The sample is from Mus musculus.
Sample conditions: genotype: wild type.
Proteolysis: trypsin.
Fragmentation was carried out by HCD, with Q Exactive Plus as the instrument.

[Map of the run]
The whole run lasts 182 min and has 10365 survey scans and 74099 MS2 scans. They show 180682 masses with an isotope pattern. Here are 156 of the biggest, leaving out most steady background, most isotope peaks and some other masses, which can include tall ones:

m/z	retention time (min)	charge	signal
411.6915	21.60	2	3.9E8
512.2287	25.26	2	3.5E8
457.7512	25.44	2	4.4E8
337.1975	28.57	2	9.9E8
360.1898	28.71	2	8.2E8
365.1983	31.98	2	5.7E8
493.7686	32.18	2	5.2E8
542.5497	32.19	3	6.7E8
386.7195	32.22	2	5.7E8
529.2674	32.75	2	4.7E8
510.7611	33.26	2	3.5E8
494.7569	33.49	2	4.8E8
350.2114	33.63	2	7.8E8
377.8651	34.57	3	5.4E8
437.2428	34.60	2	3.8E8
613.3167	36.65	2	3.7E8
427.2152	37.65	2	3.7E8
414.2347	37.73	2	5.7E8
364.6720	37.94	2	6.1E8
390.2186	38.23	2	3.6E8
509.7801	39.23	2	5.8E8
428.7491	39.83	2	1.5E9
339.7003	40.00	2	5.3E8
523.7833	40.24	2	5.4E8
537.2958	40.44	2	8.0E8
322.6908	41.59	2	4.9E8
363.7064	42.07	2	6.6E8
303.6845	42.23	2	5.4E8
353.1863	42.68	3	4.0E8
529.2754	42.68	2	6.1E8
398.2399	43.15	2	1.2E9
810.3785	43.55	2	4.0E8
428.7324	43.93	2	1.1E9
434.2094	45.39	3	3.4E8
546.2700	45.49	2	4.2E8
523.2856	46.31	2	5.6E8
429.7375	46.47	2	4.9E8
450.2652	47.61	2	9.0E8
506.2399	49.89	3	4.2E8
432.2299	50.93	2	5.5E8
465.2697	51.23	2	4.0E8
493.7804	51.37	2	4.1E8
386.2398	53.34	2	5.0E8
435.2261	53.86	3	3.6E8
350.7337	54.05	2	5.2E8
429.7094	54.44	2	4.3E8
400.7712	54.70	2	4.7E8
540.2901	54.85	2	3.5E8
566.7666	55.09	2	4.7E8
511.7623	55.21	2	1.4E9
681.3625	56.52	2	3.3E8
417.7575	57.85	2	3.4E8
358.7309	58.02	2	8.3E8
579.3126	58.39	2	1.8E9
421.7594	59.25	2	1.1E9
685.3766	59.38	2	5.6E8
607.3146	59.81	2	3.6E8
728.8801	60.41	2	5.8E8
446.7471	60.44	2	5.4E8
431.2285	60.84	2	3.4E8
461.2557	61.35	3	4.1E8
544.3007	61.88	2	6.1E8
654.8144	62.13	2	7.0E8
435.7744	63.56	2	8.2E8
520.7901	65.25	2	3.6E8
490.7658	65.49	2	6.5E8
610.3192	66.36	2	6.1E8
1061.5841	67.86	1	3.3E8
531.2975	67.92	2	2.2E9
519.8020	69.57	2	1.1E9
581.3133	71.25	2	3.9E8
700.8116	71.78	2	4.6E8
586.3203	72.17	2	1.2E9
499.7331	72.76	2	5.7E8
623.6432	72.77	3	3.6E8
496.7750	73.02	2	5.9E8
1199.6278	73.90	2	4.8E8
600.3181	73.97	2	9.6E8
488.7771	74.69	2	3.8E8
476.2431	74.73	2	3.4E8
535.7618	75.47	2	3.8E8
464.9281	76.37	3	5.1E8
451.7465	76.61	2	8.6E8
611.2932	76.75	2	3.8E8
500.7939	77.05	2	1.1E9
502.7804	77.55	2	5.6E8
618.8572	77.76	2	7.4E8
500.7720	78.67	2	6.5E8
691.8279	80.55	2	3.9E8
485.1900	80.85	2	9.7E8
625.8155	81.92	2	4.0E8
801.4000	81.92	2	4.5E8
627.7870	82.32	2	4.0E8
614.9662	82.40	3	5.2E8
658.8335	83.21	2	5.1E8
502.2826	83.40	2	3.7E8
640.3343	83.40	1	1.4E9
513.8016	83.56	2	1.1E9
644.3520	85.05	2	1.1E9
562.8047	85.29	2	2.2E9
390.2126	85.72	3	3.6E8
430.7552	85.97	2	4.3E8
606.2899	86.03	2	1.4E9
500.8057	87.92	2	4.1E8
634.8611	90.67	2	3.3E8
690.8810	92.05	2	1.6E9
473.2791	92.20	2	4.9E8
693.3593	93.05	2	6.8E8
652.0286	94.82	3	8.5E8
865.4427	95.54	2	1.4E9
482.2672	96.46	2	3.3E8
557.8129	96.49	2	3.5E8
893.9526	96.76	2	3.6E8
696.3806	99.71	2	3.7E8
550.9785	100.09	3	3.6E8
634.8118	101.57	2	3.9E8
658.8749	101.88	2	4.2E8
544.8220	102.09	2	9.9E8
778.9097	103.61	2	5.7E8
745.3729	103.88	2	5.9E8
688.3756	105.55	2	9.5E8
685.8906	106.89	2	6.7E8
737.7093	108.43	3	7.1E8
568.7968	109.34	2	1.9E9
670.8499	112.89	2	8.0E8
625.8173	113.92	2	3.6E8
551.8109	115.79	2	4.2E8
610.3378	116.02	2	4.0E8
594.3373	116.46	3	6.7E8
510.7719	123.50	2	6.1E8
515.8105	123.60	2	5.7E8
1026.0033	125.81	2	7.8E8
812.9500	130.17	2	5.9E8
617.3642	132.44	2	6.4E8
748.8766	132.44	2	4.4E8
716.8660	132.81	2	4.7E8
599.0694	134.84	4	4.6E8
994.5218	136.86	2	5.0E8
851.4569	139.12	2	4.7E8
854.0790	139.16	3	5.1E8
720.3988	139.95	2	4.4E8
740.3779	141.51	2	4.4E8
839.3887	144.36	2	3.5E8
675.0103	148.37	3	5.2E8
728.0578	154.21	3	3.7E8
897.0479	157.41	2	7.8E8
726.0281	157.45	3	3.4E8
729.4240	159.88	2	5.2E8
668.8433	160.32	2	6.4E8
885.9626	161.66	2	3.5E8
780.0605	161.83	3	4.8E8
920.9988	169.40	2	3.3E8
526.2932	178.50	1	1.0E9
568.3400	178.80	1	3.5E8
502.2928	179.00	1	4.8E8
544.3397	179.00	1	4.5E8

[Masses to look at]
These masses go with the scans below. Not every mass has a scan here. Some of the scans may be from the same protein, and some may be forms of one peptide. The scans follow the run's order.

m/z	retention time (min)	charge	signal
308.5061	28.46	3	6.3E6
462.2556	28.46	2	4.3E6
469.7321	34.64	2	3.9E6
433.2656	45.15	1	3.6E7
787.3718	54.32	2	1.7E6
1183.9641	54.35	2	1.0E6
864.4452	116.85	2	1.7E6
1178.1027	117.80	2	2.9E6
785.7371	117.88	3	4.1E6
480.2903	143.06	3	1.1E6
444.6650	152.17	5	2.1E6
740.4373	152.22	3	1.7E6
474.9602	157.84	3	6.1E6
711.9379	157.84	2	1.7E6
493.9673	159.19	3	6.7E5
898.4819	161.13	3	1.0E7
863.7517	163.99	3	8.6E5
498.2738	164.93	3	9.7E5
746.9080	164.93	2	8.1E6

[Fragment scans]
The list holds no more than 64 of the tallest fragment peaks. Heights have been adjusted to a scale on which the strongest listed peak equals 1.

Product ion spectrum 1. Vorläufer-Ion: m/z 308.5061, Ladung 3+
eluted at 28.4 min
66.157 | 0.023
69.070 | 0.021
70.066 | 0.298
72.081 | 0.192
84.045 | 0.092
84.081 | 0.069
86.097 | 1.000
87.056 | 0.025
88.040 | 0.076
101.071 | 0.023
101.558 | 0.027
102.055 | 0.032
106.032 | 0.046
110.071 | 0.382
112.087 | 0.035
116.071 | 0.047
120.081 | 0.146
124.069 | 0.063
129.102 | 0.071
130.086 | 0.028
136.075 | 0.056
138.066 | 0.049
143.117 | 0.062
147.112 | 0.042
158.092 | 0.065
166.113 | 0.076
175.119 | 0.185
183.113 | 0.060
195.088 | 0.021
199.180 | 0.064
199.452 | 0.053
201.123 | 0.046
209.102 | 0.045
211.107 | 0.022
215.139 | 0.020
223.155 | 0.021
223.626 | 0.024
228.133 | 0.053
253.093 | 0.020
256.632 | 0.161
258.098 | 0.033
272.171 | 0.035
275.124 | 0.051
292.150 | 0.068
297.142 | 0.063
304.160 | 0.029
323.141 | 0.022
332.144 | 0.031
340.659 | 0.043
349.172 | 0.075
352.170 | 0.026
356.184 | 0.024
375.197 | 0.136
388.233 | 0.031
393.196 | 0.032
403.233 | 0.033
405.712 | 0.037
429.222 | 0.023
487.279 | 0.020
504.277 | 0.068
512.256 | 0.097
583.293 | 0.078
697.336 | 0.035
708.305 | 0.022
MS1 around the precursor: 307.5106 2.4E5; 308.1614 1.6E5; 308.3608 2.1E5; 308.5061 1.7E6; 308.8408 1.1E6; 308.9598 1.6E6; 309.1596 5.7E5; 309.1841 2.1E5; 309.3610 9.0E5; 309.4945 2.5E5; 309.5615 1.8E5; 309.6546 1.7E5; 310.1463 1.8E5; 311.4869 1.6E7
Explained peaks:
y1 +R 175.119
y2 +E 304.160
y3 +A 375.197
y4 +H 512.256
y4^2+ 256.632
y5 +A 583.293
y5^2+ 292.150
y6 +N 697.336
y6^2+ 349.172
y7^2+ +L 405.712
y1-17 158.092
y6-17^2+ 340.659
a2 199.180
int(AH) 209.102
int(LN) 228.133
imm(E-18) 84.045
imm(L/I) 86.097
imm(N) 87.056
imm(E) 102.055
imm(H) 110.071
imm(R-17) 112.087
Call: LLNAHAER - firm
Protein: Leucine-rich PPR motif-containing protein, mitochondrial (Lrpprc, Q6PB66)

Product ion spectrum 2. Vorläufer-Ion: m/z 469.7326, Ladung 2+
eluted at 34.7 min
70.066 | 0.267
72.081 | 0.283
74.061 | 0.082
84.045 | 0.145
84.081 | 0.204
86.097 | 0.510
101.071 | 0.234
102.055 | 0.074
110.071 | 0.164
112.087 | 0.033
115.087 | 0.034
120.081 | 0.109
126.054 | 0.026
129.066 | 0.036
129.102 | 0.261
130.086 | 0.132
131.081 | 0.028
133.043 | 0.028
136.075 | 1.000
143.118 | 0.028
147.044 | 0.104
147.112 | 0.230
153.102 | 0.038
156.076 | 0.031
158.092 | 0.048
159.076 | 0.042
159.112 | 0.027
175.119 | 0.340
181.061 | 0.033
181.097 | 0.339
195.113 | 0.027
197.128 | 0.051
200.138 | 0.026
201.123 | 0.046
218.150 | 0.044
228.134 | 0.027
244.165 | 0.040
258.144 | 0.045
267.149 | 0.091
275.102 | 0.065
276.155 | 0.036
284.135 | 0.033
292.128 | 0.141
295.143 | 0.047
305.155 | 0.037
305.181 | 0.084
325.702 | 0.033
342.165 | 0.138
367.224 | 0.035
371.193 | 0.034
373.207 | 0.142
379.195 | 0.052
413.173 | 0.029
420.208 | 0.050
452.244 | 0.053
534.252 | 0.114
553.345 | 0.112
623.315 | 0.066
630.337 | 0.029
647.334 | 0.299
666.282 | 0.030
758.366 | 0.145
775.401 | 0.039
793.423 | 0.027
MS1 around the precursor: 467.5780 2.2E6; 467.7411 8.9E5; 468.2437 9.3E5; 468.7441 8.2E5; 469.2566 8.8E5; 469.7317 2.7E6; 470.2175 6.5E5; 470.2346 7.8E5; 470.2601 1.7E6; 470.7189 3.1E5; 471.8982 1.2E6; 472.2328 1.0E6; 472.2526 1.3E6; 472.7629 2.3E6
Explained peaks: none
Call: unassigned

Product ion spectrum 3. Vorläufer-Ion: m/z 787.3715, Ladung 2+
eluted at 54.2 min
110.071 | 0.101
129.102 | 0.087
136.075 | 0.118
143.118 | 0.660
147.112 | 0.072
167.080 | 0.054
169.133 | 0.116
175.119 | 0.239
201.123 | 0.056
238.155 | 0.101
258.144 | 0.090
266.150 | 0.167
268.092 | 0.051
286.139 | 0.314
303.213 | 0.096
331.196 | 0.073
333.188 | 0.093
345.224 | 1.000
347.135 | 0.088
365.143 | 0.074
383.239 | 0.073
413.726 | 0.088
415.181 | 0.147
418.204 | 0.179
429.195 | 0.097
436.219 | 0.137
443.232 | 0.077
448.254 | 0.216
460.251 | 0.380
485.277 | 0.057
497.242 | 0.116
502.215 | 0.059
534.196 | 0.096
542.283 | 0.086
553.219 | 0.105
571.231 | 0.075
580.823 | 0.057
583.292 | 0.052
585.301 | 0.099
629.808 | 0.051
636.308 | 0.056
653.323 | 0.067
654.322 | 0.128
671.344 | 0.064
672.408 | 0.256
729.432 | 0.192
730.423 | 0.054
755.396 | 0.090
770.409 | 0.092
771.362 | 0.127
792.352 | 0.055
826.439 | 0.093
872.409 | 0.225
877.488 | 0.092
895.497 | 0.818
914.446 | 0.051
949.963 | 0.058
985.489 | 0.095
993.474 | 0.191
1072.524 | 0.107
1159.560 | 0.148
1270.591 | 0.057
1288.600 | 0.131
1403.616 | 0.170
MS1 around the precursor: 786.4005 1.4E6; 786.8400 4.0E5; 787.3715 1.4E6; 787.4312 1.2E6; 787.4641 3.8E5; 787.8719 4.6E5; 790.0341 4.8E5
Explained peaks:
y1 +K 147.112
y3 +HV 383.239
y5 +SD 585.301
y7 +GE 771.362
y8 +T 872.409
y9 +L 985.489
y10 +S 1072.524
y11 +S 1159.560
y12 +E 1288.600
y13 +D 1403.616
b2 +[+57.0215]-ID 286.139
b3 +E 415.181
b4 +S 502.215
y1-18 129.102
y12-18 1270.591
b5-18 571.231
a1 143.118
a2 258.144
imm(H) 110.071
Call: [+57.0215]-IDESSLTGESDHVK - fair
Protein: Plasma membrane calcium-transporting ATPase 1 (Atp2b1, G5E829) (or a close relative), if the peptide is right

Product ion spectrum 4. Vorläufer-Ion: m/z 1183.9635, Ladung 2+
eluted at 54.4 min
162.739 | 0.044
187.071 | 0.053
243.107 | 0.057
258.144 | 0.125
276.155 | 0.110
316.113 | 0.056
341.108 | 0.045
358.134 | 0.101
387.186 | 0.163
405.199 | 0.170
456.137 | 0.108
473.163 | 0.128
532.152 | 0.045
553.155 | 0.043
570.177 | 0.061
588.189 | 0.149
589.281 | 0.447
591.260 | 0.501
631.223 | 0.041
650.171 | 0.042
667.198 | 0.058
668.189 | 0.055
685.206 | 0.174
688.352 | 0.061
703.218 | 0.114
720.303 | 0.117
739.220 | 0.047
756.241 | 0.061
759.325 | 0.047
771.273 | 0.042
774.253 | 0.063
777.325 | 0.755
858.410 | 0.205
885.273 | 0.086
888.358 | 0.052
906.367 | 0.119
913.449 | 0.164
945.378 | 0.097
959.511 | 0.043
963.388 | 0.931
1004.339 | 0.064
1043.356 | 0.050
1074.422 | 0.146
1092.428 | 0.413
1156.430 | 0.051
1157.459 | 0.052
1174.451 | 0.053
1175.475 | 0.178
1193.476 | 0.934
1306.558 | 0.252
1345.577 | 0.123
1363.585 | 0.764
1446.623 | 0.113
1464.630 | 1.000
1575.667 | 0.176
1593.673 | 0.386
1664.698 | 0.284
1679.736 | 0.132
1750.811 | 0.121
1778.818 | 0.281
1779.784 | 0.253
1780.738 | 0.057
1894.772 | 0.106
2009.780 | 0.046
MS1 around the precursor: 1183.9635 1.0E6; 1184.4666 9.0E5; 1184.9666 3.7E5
Explained peaks:
y2 +EK 276.155
y3 +E 405.199
y5 +GE 591.260
y6 +E 720.303
y7 +G 777.325
y8 +E 906.367
y9 +G 963.388
y10 +E 1092.428
y11 +T 1193.476
y12 +L 1306.558
y13 +G 1363.585
y14 +T 1464.630
y15 +E 1593.673
y16 +A 1664.698
y18 +DD 1894.772
y19 +D 2009.780
b3 +GGQ 243.107
b4 +D 358.134
b5 +D 473.163
b6 +D 588.189
b7 +D 703.218
b8 +A 774.253
b10 +ET 1004.339
b12 +GL 1174.451
y2-18 258.144
y3-18 387.186
y8-18 888.358
y9-18 945.378
y10-18 1074.422
y13-18 1345.577
y14-18 1446.623
y15-18 1575.667
b4-17 341.108
b5-17 456.137
b6-18 570.177
b7-18 685.206
b8-18 756.241
b9-18 885.273
b11-18 1043.356
b12-18 1156.430
int(DA) 187.071
int(DAE) 316.113
Call: GGQDDDDAETGLTEGEGEGEEEK - firm
Protein: Synaptotagmin-2 (Syt2, P46097)

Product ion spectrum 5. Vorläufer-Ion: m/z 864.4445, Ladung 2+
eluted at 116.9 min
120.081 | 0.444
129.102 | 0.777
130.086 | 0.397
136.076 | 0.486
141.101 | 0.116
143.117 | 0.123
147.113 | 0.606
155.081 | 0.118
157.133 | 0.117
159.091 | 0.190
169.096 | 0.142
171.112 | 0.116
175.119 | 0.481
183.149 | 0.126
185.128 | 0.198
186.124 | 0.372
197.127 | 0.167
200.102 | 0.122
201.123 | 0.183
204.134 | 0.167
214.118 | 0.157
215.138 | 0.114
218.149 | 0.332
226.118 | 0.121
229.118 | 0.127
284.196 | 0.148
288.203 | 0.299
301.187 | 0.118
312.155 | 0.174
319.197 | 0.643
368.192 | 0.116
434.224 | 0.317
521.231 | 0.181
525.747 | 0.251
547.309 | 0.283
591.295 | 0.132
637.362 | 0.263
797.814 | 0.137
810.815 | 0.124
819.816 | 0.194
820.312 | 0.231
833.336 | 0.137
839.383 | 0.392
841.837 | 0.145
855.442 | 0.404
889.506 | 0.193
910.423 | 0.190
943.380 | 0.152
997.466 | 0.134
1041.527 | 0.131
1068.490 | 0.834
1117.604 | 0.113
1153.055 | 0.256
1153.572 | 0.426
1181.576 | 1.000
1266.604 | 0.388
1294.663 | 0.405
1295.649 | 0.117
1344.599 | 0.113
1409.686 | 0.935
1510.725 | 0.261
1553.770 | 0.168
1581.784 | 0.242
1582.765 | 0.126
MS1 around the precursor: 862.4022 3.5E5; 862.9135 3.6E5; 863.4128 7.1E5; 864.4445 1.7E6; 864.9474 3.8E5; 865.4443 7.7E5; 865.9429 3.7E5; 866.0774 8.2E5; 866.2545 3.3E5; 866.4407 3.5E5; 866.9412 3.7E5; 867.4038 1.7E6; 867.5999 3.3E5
Explained peaks:
y1 +K 147.113
y2 +A 218.149
y3 +T 319.197
y4 +D 434.224
y5 +L 547.309
y9 889.506
y11 +LD 1117.604
y12^2+ +R 637.362
b7 839.383
b8 +A 910.423
b9 +S 997.466
b10 +A 1068.490
b11 +I 1181.576
b11^2+ 591.295
b12 +L 1294.663
b13 +D 1409.686
b14 +T 1510.725
b15 +A 1581.784
y1-18 129.102
y1-17 130.086
y2-17 201.123
y3-18 301.187
b10-18^2+ 525.747
a3 312.155
a15 1553.770
precursor-18^2+ 855.442
int(AI-28) 157.133
int(AI) 185.128
int(EV) 229.118
Call: [-17.0265]-QEVDRLDASAILDTAK - firm
Protein: Leucine-rich PPR motif-containing protein, mitochondrial (Lrpprc, Q6PB66)

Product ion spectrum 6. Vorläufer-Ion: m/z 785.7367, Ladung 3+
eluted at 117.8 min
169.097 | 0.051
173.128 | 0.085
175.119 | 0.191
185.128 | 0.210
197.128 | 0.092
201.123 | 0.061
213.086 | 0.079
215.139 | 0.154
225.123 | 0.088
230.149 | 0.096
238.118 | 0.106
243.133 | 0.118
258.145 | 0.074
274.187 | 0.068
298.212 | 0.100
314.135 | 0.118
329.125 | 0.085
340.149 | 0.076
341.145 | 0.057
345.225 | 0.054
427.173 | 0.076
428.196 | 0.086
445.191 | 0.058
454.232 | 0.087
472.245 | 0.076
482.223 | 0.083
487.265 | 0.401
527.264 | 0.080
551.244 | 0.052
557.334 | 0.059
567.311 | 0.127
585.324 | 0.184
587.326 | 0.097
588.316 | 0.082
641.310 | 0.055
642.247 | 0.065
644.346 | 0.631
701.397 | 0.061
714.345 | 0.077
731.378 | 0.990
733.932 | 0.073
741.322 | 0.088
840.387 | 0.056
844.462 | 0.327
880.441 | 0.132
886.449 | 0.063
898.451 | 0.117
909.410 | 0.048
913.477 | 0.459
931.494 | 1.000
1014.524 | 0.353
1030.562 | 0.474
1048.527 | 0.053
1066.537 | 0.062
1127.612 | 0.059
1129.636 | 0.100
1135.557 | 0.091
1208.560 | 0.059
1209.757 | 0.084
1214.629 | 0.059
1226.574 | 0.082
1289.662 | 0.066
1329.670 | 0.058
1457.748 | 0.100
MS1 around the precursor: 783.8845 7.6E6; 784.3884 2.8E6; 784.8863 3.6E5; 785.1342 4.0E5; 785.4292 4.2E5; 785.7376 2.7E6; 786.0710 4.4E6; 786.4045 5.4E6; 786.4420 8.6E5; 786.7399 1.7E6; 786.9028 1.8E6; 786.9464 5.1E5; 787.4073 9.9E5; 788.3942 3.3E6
Explained peaks:
y1 +R 175.119
y2 +V 274.187
y3 +A 345.225
y5 +NQ 587.326
y6 +G 644.346
y7 +S 731.378
y8 +L 844.462
y9 +S 931.494
y10 +V 1030.562
y11 +V 1129.636
y12 +C[+57.0215] 1289.662
y14 +PA 1457.748
b2 +AL 185.128
b3 +L 298.212
b6 +EGT 585.324
b9 +PDT 898.451
b11 +PA 1066.537
b12 +C[+57.0215] 1226.574
y7-17 714.345
y9-18 913.477
b6-18 567.311
b9-18 880.441
b11-18 1048.527
b12-18 1208.560
int(PA) 169.097
int(SL-28) 173.128
int(SL) 201.123
int(PD) 213.086
int(LE-28) 215.139
int(LE-18) 225.123
int(LE) 243.133
int(LSG) 258.145
int(TPD) 314.135
int(PAC[+57.0215]) 329.125
int(PAC[+57.0215]V) 428.196
int(PDTPA) 482.223
int(PAC[+57.0215]VV) 527.264
Call: ALLEGTPDTPAC[+57.0215]VVSLSGNQAVR - firm
Protein: ATP-dependent 6-phosphofructokinase, muscle type (Pfkm, P47857)

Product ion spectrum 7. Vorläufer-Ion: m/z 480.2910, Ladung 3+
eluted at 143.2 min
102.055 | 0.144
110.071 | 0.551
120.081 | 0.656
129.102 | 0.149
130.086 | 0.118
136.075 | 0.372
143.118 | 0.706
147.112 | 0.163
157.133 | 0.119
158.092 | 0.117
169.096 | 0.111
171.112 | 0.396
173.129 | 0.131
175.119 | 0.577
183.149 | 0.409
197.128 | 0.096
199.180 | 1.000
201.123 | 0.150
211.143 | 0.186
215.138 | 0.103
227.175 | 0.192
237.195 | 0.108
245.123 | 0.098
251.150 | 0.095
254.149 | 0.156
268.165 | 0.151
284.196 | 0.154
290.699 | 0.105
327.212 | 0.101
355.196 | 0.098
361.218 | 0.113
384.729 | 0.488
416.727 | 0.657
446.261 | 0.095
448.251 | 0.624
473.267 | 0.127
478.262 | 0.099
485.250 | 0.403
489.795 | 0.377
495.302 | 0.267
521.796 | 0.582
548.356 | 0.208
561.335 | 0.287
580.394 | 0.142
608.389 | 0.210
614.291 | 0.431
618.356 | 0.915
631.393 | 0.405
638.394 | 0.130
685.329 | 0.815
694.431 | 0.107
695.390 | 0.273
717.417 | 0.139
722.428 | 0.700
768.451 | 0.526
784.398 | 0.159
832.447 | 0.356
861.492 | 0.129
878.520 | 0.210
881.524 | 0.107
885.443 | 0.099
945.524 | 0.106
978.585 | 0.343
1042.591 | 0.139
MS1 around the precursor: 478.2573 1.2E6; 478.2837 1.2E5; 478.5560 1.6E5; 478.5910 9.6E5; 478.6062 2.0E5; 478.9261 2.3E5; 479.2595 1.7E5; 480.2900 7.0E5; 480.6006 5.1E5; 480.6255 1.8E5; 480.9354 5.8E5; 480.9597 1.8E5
Explained peaks:
y1 +R 175.119
y4 +LFL 548.356
y5 +M[+15.9949] 695.390
y6 +H 832.447
y6^2+ 416.727
y7 +I 945.524
y7^2+ 473.267
y8 +P 1042.591
y8^2+ 521.796
b2 +LI 227.175
b3 +G 284.196
b8^2+ 446.261
y1-17 158.092
y5-64 631.393
y6-64 768.451
y6-64^2+ 384.729
y8-64 978.585
y8-64^2+ 489.795
a2 199.180
int(GLP) 268.165
imm(H) 110.071
imm(F) 120.081
Call: LIGLPIHM[+15.9949]LFLR - firm
Protein: Uncharacterized protein (2310061I04Rik, Q3UM69)
Likely interfering peptide: VALTGLTVAEYFR (3+), giving b2 171.112, y3 485.250, y4 614.291, y5 685.329, y6 784.398, y7 885.443

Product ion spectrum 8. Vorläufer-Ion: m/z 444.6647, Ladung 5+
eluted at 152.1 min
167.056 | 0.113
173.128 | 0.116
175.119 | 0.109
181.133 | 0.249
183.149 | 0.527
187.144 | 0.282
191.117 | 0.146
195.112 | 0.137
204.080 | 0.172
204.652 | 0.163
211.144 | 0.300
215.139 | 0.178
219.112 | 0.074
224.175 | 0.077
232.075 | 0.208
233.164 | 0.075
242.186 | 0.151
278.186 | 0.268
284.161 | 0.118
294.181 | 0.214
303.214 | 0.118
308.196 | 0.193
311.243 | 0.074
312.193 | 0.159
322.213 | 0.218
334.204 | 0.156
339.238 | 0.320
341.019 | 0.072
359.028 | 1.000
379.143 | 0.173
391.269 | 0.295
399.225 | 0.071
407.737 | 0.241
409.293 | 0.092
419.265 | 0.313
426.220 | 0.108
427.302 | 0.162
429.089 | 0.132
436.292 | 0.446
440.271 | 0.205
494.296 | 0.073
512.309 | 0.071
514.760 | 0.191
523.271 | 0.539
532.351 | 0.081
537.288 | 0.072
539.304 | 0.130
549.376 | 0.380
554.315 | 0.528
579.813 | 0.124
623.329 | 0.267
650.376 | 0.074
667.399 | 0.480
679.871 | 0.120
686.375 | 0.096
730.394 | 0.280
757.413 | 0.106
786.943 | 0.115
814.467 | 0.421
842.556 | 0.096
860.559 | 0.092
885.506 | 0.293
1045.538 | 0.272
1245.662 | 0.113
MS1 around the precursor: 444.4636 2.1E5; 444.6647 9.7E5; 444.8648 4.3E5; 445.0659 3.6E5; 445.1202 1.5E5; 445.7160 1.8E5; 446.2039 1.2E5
Explained peaks:
y2 +RK 303.214
y3 +H 440.271
y4 +N 554.315
y5 +L 667.399
y5^2+ 334.204
y6 +F 814.467
y6^2+ 407.737
y7 +A 885.506
y8 +C[+57.0215] 1045.538
y8^2+ 523.271
y9^2+ +L 579.813
y10 +S 1245.662
y10^2+ 623.329
y11^2+ +L 679.871
y12^2+ +T 730.394
y13^2+ +L 786.943
b2 +KL 242.186
b3 +P 339.238
b4 +P 436.292
b5 +L 549.376
b8 +PLT 860.559
y4-17 537.288
y5-17 650.376
y6-17^2+ 399.225
y8-17^2+ 514.760
b2-18 224.175
b3-17 322.213
b4-17 419.265
b5-17 532.351
b8-18 842.556
a3 311.243
int(LP-28) 183.149
int(LT-28) 187.144
int(AF-28) 191.117
int(PP) 195.112
int(C[+57.0215]A-28) 204.080
int(LP) 211.144
int(LT) 215.139
int(AF) 219.112
int(C[+57.0215]A) 232.075
int(PLT-18) 294.181
int(LPP) 308.196
int(PLT) 312.193
int(C[+57.0215]AF) 379.143
int(PLTLS) 512.309
Call: KLPPLPLTLSLC[+57.0215]AFLNHRK as its M+1 isotope - firm
Protein: Mitochondrial import receptor subunit TOM40 homolog (Tomm40, Q9QYA2)

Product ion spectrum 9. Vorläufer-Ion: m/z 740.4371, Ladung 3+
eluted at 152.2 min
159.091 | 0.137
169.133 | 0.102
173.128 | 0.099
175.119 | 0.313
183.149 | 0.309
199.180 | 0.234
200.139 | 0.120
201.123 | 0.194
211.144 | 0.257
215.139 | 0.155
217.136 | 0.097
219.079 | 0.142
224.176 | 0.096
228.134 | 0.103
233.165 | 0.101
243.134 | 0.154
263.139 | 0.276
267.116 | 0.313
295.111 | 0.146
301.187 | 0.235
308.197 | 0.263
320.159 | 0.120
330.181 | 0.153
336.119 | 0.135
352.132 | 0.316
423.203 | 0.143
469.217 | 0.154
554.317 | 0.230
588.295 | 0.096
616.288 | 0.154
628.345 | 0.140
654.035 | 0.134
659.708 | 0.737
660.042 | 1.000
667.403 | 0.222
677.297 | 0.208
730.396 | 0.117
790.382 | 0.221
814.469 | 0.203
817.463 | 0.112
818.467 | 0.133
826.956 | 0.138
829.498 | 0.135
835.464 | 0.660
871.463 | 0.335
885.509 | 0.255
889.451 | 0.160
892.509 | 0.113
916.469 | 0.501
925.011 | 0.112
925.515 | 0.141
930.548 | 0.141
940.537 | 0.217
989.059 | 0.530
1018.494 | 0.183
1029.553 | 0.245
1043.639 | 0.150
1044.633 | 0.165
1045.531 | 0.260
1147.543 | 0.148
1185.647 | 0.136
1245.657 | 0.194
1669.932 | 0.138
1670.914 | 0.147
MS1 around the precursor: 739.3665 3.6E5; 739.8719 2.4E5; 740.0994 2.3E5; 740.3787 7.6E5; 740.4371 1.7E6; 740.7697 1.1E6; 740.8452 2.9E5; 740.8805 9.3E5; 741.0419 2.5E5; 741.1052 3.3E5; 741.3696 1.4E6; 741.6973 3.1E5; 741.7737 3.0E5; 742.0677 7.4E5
Explained peaks:
y4 554.317
y5 +L 667.403
y6 +F 814.469
y7 +A 885.509
y8 +C[+57.0215] 1045.531
y10 +SL 1245.657
y12^2+ +TL 730.396
y14 +PL 1669.932
y14^2+ 835.464
y16^2+ +PL 940.537
y17^2+ +P 989.059
y17^3+ 659.708
y14-17^2+ 826.956
b2-18 224.176
b10-17 1043.639
int(LPP) 308.197
y17^3+ M+1 660.042
b10-17 M+1 1044.633
Call: KLPPLPLTLSLC[+57.0215]AFLNHRK as its M+1 isotope - firm
Protein: Mitochondrial import receptor subunit TOM40 homolog (Tomm40, Q9QYA2)

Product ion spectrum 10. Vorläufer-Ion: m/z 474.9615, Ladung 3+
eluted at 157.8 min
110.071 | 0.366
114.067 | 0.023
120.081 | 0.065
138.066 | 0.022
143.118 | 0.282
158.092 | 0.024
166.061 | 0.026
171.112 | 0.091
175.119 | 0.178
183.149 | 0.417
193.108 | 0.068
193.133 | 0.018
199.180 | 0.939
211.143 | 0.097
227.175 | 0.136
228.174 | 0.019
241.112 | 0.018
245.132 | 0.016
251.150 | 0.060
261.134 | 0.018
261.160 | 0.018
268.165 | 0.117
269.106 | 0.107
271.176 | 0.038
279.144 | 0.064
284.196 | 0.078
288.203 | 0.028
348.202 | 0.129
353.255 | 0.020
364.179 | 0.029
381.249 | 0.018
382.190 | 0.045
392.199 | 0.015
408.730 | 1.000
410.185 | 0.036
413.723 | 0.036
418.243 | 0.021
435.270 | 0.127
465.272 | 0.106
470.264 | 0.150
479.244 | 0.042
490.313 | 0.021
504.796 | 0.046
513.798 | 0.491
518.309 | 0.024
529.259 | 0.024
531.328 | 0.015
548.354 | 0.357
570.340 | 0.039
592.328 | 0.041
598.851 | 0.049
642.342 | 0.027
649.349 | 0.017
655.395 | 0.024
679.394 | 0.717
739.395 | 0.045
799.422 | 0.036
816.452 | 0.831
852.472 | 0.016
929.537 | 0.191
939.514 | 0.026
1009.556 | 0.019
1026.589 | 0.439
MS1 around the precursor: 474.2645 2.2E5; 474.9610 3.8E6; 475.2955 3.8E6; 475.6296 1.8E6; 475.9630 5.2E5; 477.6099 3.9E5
Against scan 7, this peptide measures about 15.99 Da lighter. Shared peaks include scan 7's b2, b3, y1 and y4. Shifted by that mass, divided by the ion's charge: scan 7's y5 to 679.394, y6 to 816.452, y6^2+ to 408.730, y7 to 929.537, y7^2+ to 465.272.
Explained peaks:
y1 +R 175.119
y2 +L 288.203
y3 +F 435.270
y4 +L 548.354
y5 +M 679.394
y6 +H 816.452
y6^2+ 408.730
y7 +I 929.537
y7^2+ 465.272
y8 +P 1026.589
y8^2+ 513.798
y9^2+ +L 570.340
y10^2+ +G 598.851
y11^2+ +I 655.395
b2 +LI 227.175
b3 +G 284.196
y1-17 158.092
y2-17 271.176
y3-17 418.243
y4-17 531.328
y6-17 799.422
y8-17 1009.556
a2 199.180
int(IG-28) 143.118
int(IG) 171.112
int(LP-28) 183.149
int(LP) 211.143
int(HM-28) 241.112
int(ML) 245.132
int(IH) 251.150
int(LF) 261.160
int(GLP) 268.165
int(HM) 269.106
int(PIH) 348.202
int(IGLP) 381.249
int(IHM) 382.190
int(MLF) 392.199
int(PIHM) 479.244
int(HMLF) 529.259
int(PIHML) 592.328
int(PIHMLF) 739.395
imm(H) 110.071
imm(F) 120.081
Call: LIGLPIHMLFLR - firm
Protein: Uncharacterized protein (2310061I04Rik, Q3UM69)

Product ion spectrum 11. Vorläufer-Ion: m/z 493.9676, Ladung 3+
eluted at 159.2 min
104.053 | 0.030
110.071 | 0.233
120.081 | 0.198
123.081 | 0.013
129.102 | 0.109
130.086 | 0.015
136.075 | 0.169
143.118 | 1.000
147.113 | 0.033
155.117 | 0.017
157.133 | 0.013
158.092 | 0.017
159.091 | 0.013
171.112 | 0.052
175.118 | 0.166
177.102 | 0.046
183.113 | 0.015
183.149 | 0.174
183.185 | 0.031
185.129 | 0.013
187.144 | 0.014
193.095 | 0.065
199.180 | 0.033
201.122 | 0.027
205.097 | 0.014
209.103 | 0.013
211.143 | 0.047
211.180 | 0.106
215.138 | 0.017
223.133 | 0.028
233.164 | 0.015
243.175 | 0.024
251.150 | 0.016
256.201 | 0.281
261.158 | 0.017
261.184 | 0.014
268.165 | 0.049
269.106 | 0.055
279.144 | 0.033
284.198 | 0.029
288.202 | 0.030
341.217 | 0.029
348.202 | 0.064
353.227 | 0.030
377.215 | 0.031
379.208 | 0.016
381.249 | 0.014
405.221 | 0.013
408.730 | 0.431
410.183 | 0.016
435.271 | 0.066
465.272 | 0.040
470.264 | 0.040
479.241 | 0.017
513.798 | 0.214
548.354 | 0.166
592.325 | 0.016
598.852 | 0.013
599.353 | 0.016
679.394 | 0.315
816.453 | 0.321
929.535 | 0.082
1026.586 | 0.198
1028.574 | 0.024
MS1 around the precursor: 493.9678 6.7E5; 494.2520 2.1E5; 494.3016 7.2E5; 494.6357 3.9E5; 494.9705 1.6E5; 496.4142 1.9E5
Relative to scan 10, this peptide measures about 57.02 Da heavier. The peaks in common include that scan's y5, y6, y6^2+, y7, y7^2+, y8, y8^2+ and y10^2+. Moved by the same mass: scan 10's b2 to 284.198, b3 to 341.217.
Explained peaks:
y1 +R 175.118
y2 +L 288.202
y3 +F 435.271
y4 +L 548.354
y5 +M 679.394
y6 +H 816.453
y6^2+ 408.730
y7 +I 929.535
y7^2+ 465.272
y8 +P 1026.586
y8^2+ 513.798
y10^2+ +GL 598.852
b1 +[+57.0215]-L 171.112
b2 +I 284.198
b3 +G 341.217
y1-17 158.092
a1 143.118
a2 256.201
int(LP-28) 183.149
int(LP) 211.143
int(LF-28) 233.164
int(IH) 251.150
int(LF) 261.158
int(GLP) 268.165
int(HM) 269.106
int(PIH) 348.202
int(IGLP) 381.249
int(PIHM) 479.241
int(PIHML) 592.325
imm(M) 104.053
imm(H) 110.071
imm(F) 120.081
y10^2+ M+1 599.353
Call: [+57.0215]-LIGLPIHMLFLR - good
Protein: Uncharacterized protein (2310061I04Rik, Q3UM69)

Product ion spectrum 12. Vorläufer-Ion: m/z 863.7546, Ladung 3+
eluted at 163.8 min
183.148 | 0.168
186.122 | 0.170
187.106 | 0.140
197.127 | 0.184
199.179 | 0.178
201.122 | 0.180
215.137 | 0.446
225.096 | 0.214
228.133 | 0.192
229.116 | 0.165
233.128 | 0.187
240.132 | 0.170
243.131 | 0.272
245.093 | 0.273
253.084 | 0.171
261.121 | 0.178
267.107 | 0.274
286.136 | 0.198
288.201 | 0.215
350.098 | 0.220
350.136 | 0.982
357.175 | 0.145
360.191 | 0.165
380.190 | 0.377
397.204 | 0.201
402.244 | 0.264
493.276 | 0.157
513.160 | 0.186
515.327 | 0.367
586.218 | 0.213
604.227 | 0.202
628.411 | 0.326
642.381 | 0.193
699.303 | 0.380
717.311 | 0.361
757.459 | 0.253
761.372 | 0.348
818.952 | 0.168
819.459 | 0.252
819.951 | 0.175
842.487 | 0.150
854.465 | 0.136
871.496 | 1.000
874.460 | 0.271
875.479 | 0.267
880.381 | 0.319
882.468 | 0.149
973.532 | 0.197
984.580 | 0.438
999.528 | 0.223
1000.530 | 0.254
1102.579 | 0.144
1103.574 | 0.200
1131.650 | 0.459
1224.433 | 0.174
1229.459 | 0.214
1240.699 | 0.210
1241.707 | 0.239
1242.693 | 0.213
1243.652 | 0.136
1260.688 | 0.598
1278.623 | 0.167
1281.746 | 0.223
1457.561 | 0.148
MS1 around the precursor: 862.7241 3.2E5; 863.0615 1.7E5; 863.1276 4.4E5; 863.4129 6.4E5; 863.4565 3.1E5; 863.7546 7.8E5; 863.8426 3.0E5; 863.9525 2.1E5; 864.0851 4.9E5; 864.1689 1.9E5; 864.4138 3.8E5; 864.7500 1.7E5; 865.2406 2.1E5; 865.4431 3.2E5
Explained peaks:
y2 +IR 288.201
y3 +N 402.244
y4 +L 515.327
y5 +I 628.411
y6 +E 757.459
y7 +N 871.496
y8 +I 984.580
y9 +F 1131.650
y10 +E 1260.688
b2 +SH 225.096
b5 +DYT 604.227
b6 +I 717.311
b7 +Y 880.381
b10 +SM[+15.9949]D 1229.459
b12 +VE 1457.561
y7-17 854.465
y10-18 1242.693
y10-17 1243.652
b5-18 586.218
b6-18 699.303
int(SM[+15.9949]D) 350.098
int(INE) 357.175
int(YSM[+15.9949]D) 513.160
Call: SHDYTIYSM[+15.9949]DVEFINEILNIR as its M+1 isotope - firm
Protein: Uncharacterized protein (2310061I04Rik, Q3UM69)

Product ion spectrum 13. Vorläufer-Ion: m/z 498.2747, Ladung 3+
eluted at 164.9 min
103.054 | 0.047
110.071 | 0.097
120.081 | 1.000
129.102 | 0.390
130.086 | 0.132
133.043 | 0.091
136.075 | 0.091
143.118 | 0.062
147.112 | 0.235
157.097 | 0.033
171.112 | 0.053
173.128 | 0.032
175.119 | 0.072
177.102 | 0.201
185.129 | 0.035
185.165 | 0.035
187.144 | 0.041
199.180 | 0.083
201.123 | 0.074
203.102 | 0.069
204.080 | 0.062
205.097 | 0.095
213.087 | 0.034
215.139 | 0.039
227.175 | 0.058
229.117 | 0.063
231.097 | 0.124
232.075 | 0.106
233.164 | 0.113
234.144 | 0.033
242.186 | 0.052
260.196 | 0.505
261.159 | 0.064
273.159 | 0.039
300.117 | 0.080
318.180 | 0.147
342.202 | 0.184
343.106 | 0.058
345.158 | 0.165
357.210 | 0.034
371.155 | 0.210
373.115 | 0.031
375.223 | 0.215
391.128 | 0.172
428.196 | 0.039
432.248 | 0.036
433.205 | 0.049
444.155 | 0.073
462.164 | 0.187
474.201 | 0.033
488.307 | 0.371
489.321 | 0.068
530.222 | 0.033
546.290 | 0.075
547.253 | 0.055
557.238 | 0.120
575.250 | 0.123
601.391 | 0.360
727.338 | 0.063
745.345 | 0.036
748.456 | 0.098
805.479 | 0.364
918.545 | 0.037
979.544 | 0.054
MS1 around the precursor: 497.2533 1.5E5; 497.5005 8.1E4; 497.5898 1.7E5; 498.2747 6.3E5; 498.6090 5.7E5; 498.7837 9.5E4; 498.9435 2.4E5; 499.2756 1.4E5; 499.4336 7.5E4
Explained peaks:
y1 +K 147.112
y2 +L 260.196
y3 +D 375.223
y4 +L 488.307
y5 +L 601.391
y6 +F 748.456
y7 +G 805.479
b2 +TE 231.097
b3 +C[+57.0215] 391.128
b4 +A 462.164
b5 +L 575.250
y1-18 129.102
y1-17 130.086
y2-18 242.186
y3-18 357.210
b2-18 213.087
b3-18 373.115
b4-18 444.155
b5-18 557.238
b7-18 727.338
a2 203.102
a5 547.253
int(LG-28) 143.118
int(LG) 171.112
int(GF-28) 177.102
int(AL) 185.129
int(LL-28) 199.180
int(LD-28) 201.123
int(C[+57.0215]A-28) 204.080
int(GF) 205.097
int(LL) 227.175
int(LD) 229.117
int(C[+57.0215]A) 232.075
int(FL-28) 233.164
int(FL) 261.159
int(LGF) 318.180
int(LLD) 342.202
int(C[+57.0215]AL) 345.158
int(EC[+57.0215]AL) 474.201
imm(F) 120.081
imm(C(cam)) 133.043
Call: TEC[+57.0215]ALLGFLLDLK - firm
Protein: Plasma membrane calcium-transporting ATPase 1 (Atp2b1, G5E829)

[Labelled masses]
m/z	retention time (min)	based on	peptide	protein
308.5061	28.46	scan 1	LLNAHAER	Lrpprc
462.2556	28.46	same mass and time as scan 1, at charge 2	LLNAHAER	Lrpprc
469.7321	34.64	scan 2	no label	-
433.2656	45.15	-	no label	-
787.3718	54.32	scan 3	[+57.0215]-IDESSLTGESDHVK (uncertain)	Atp2b1 (or a close relative), if the peptide is right
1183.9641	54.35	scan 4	GGQDDDDAETGLTEGEGEGEEEK	Syt2
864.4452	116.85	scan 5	[-17.0265]-QEVDRLDASAILDTAK	Lrpprc
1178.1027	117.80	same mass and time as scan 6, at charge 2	ALLEGTPDTPAC[+57.0215]VVSLSGNQAVR	Pfkm
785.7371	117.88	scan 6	ALLEGTPDTPAC[+57.0215]VVSLSGNQAVR	Pfkm
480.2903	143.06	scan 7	LIGLPIHM[+15.9949]LFLR	Uncharacterized protein (Q3UM69)
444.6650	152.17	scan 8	KLPPLPLTLSLC[+57.0215]AFLNHRK as its M+1 isotope	Tomm40
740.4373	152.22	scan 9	KLPPLPLTLSLC[+57.0215]AFLNHRK as its M+1 isotope	Tomm40
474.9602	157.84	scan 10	LIGLPIHMLFLR	Uncharacterized protein (Q3UM69)
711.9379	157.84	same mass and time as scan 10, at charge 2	LIGLPIHMLFLR	Uncharacterized protein (Q3UM69)
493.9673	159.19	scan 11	[+57.0215]-LIGLPIHMLFLR	Uncharacterized protein (Q3UM69)
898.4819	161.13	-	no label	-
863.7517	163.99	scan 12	SHDYTIYSM[+15.9949]DVEFINEILNIR as its M+1 isotope	Uncharacterized protein (Q3UM69)
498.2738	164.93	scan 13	TEC[+57.0215]ALLGFLLDLK	Atp2b1
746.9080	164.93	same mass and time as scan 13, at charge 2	TEC[+57.0215]ALLGFLLDLK	Atp2b1

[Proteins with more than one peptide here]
- Scans 1 and 5: 2 peptides of Leucine-rich PPR motif-containing protein, mitochondrial (Lrpprc, Q6PB66). These scans cover residues 272-279 and 734-749 of its 1392 residues.
- Scans 7, 10, 11 and 12: 2 peptides of Uncharacterized protein (2310061I04Rik, Q3UM69). These scans cover residues 189-209 and 256-267 of its 338 residues.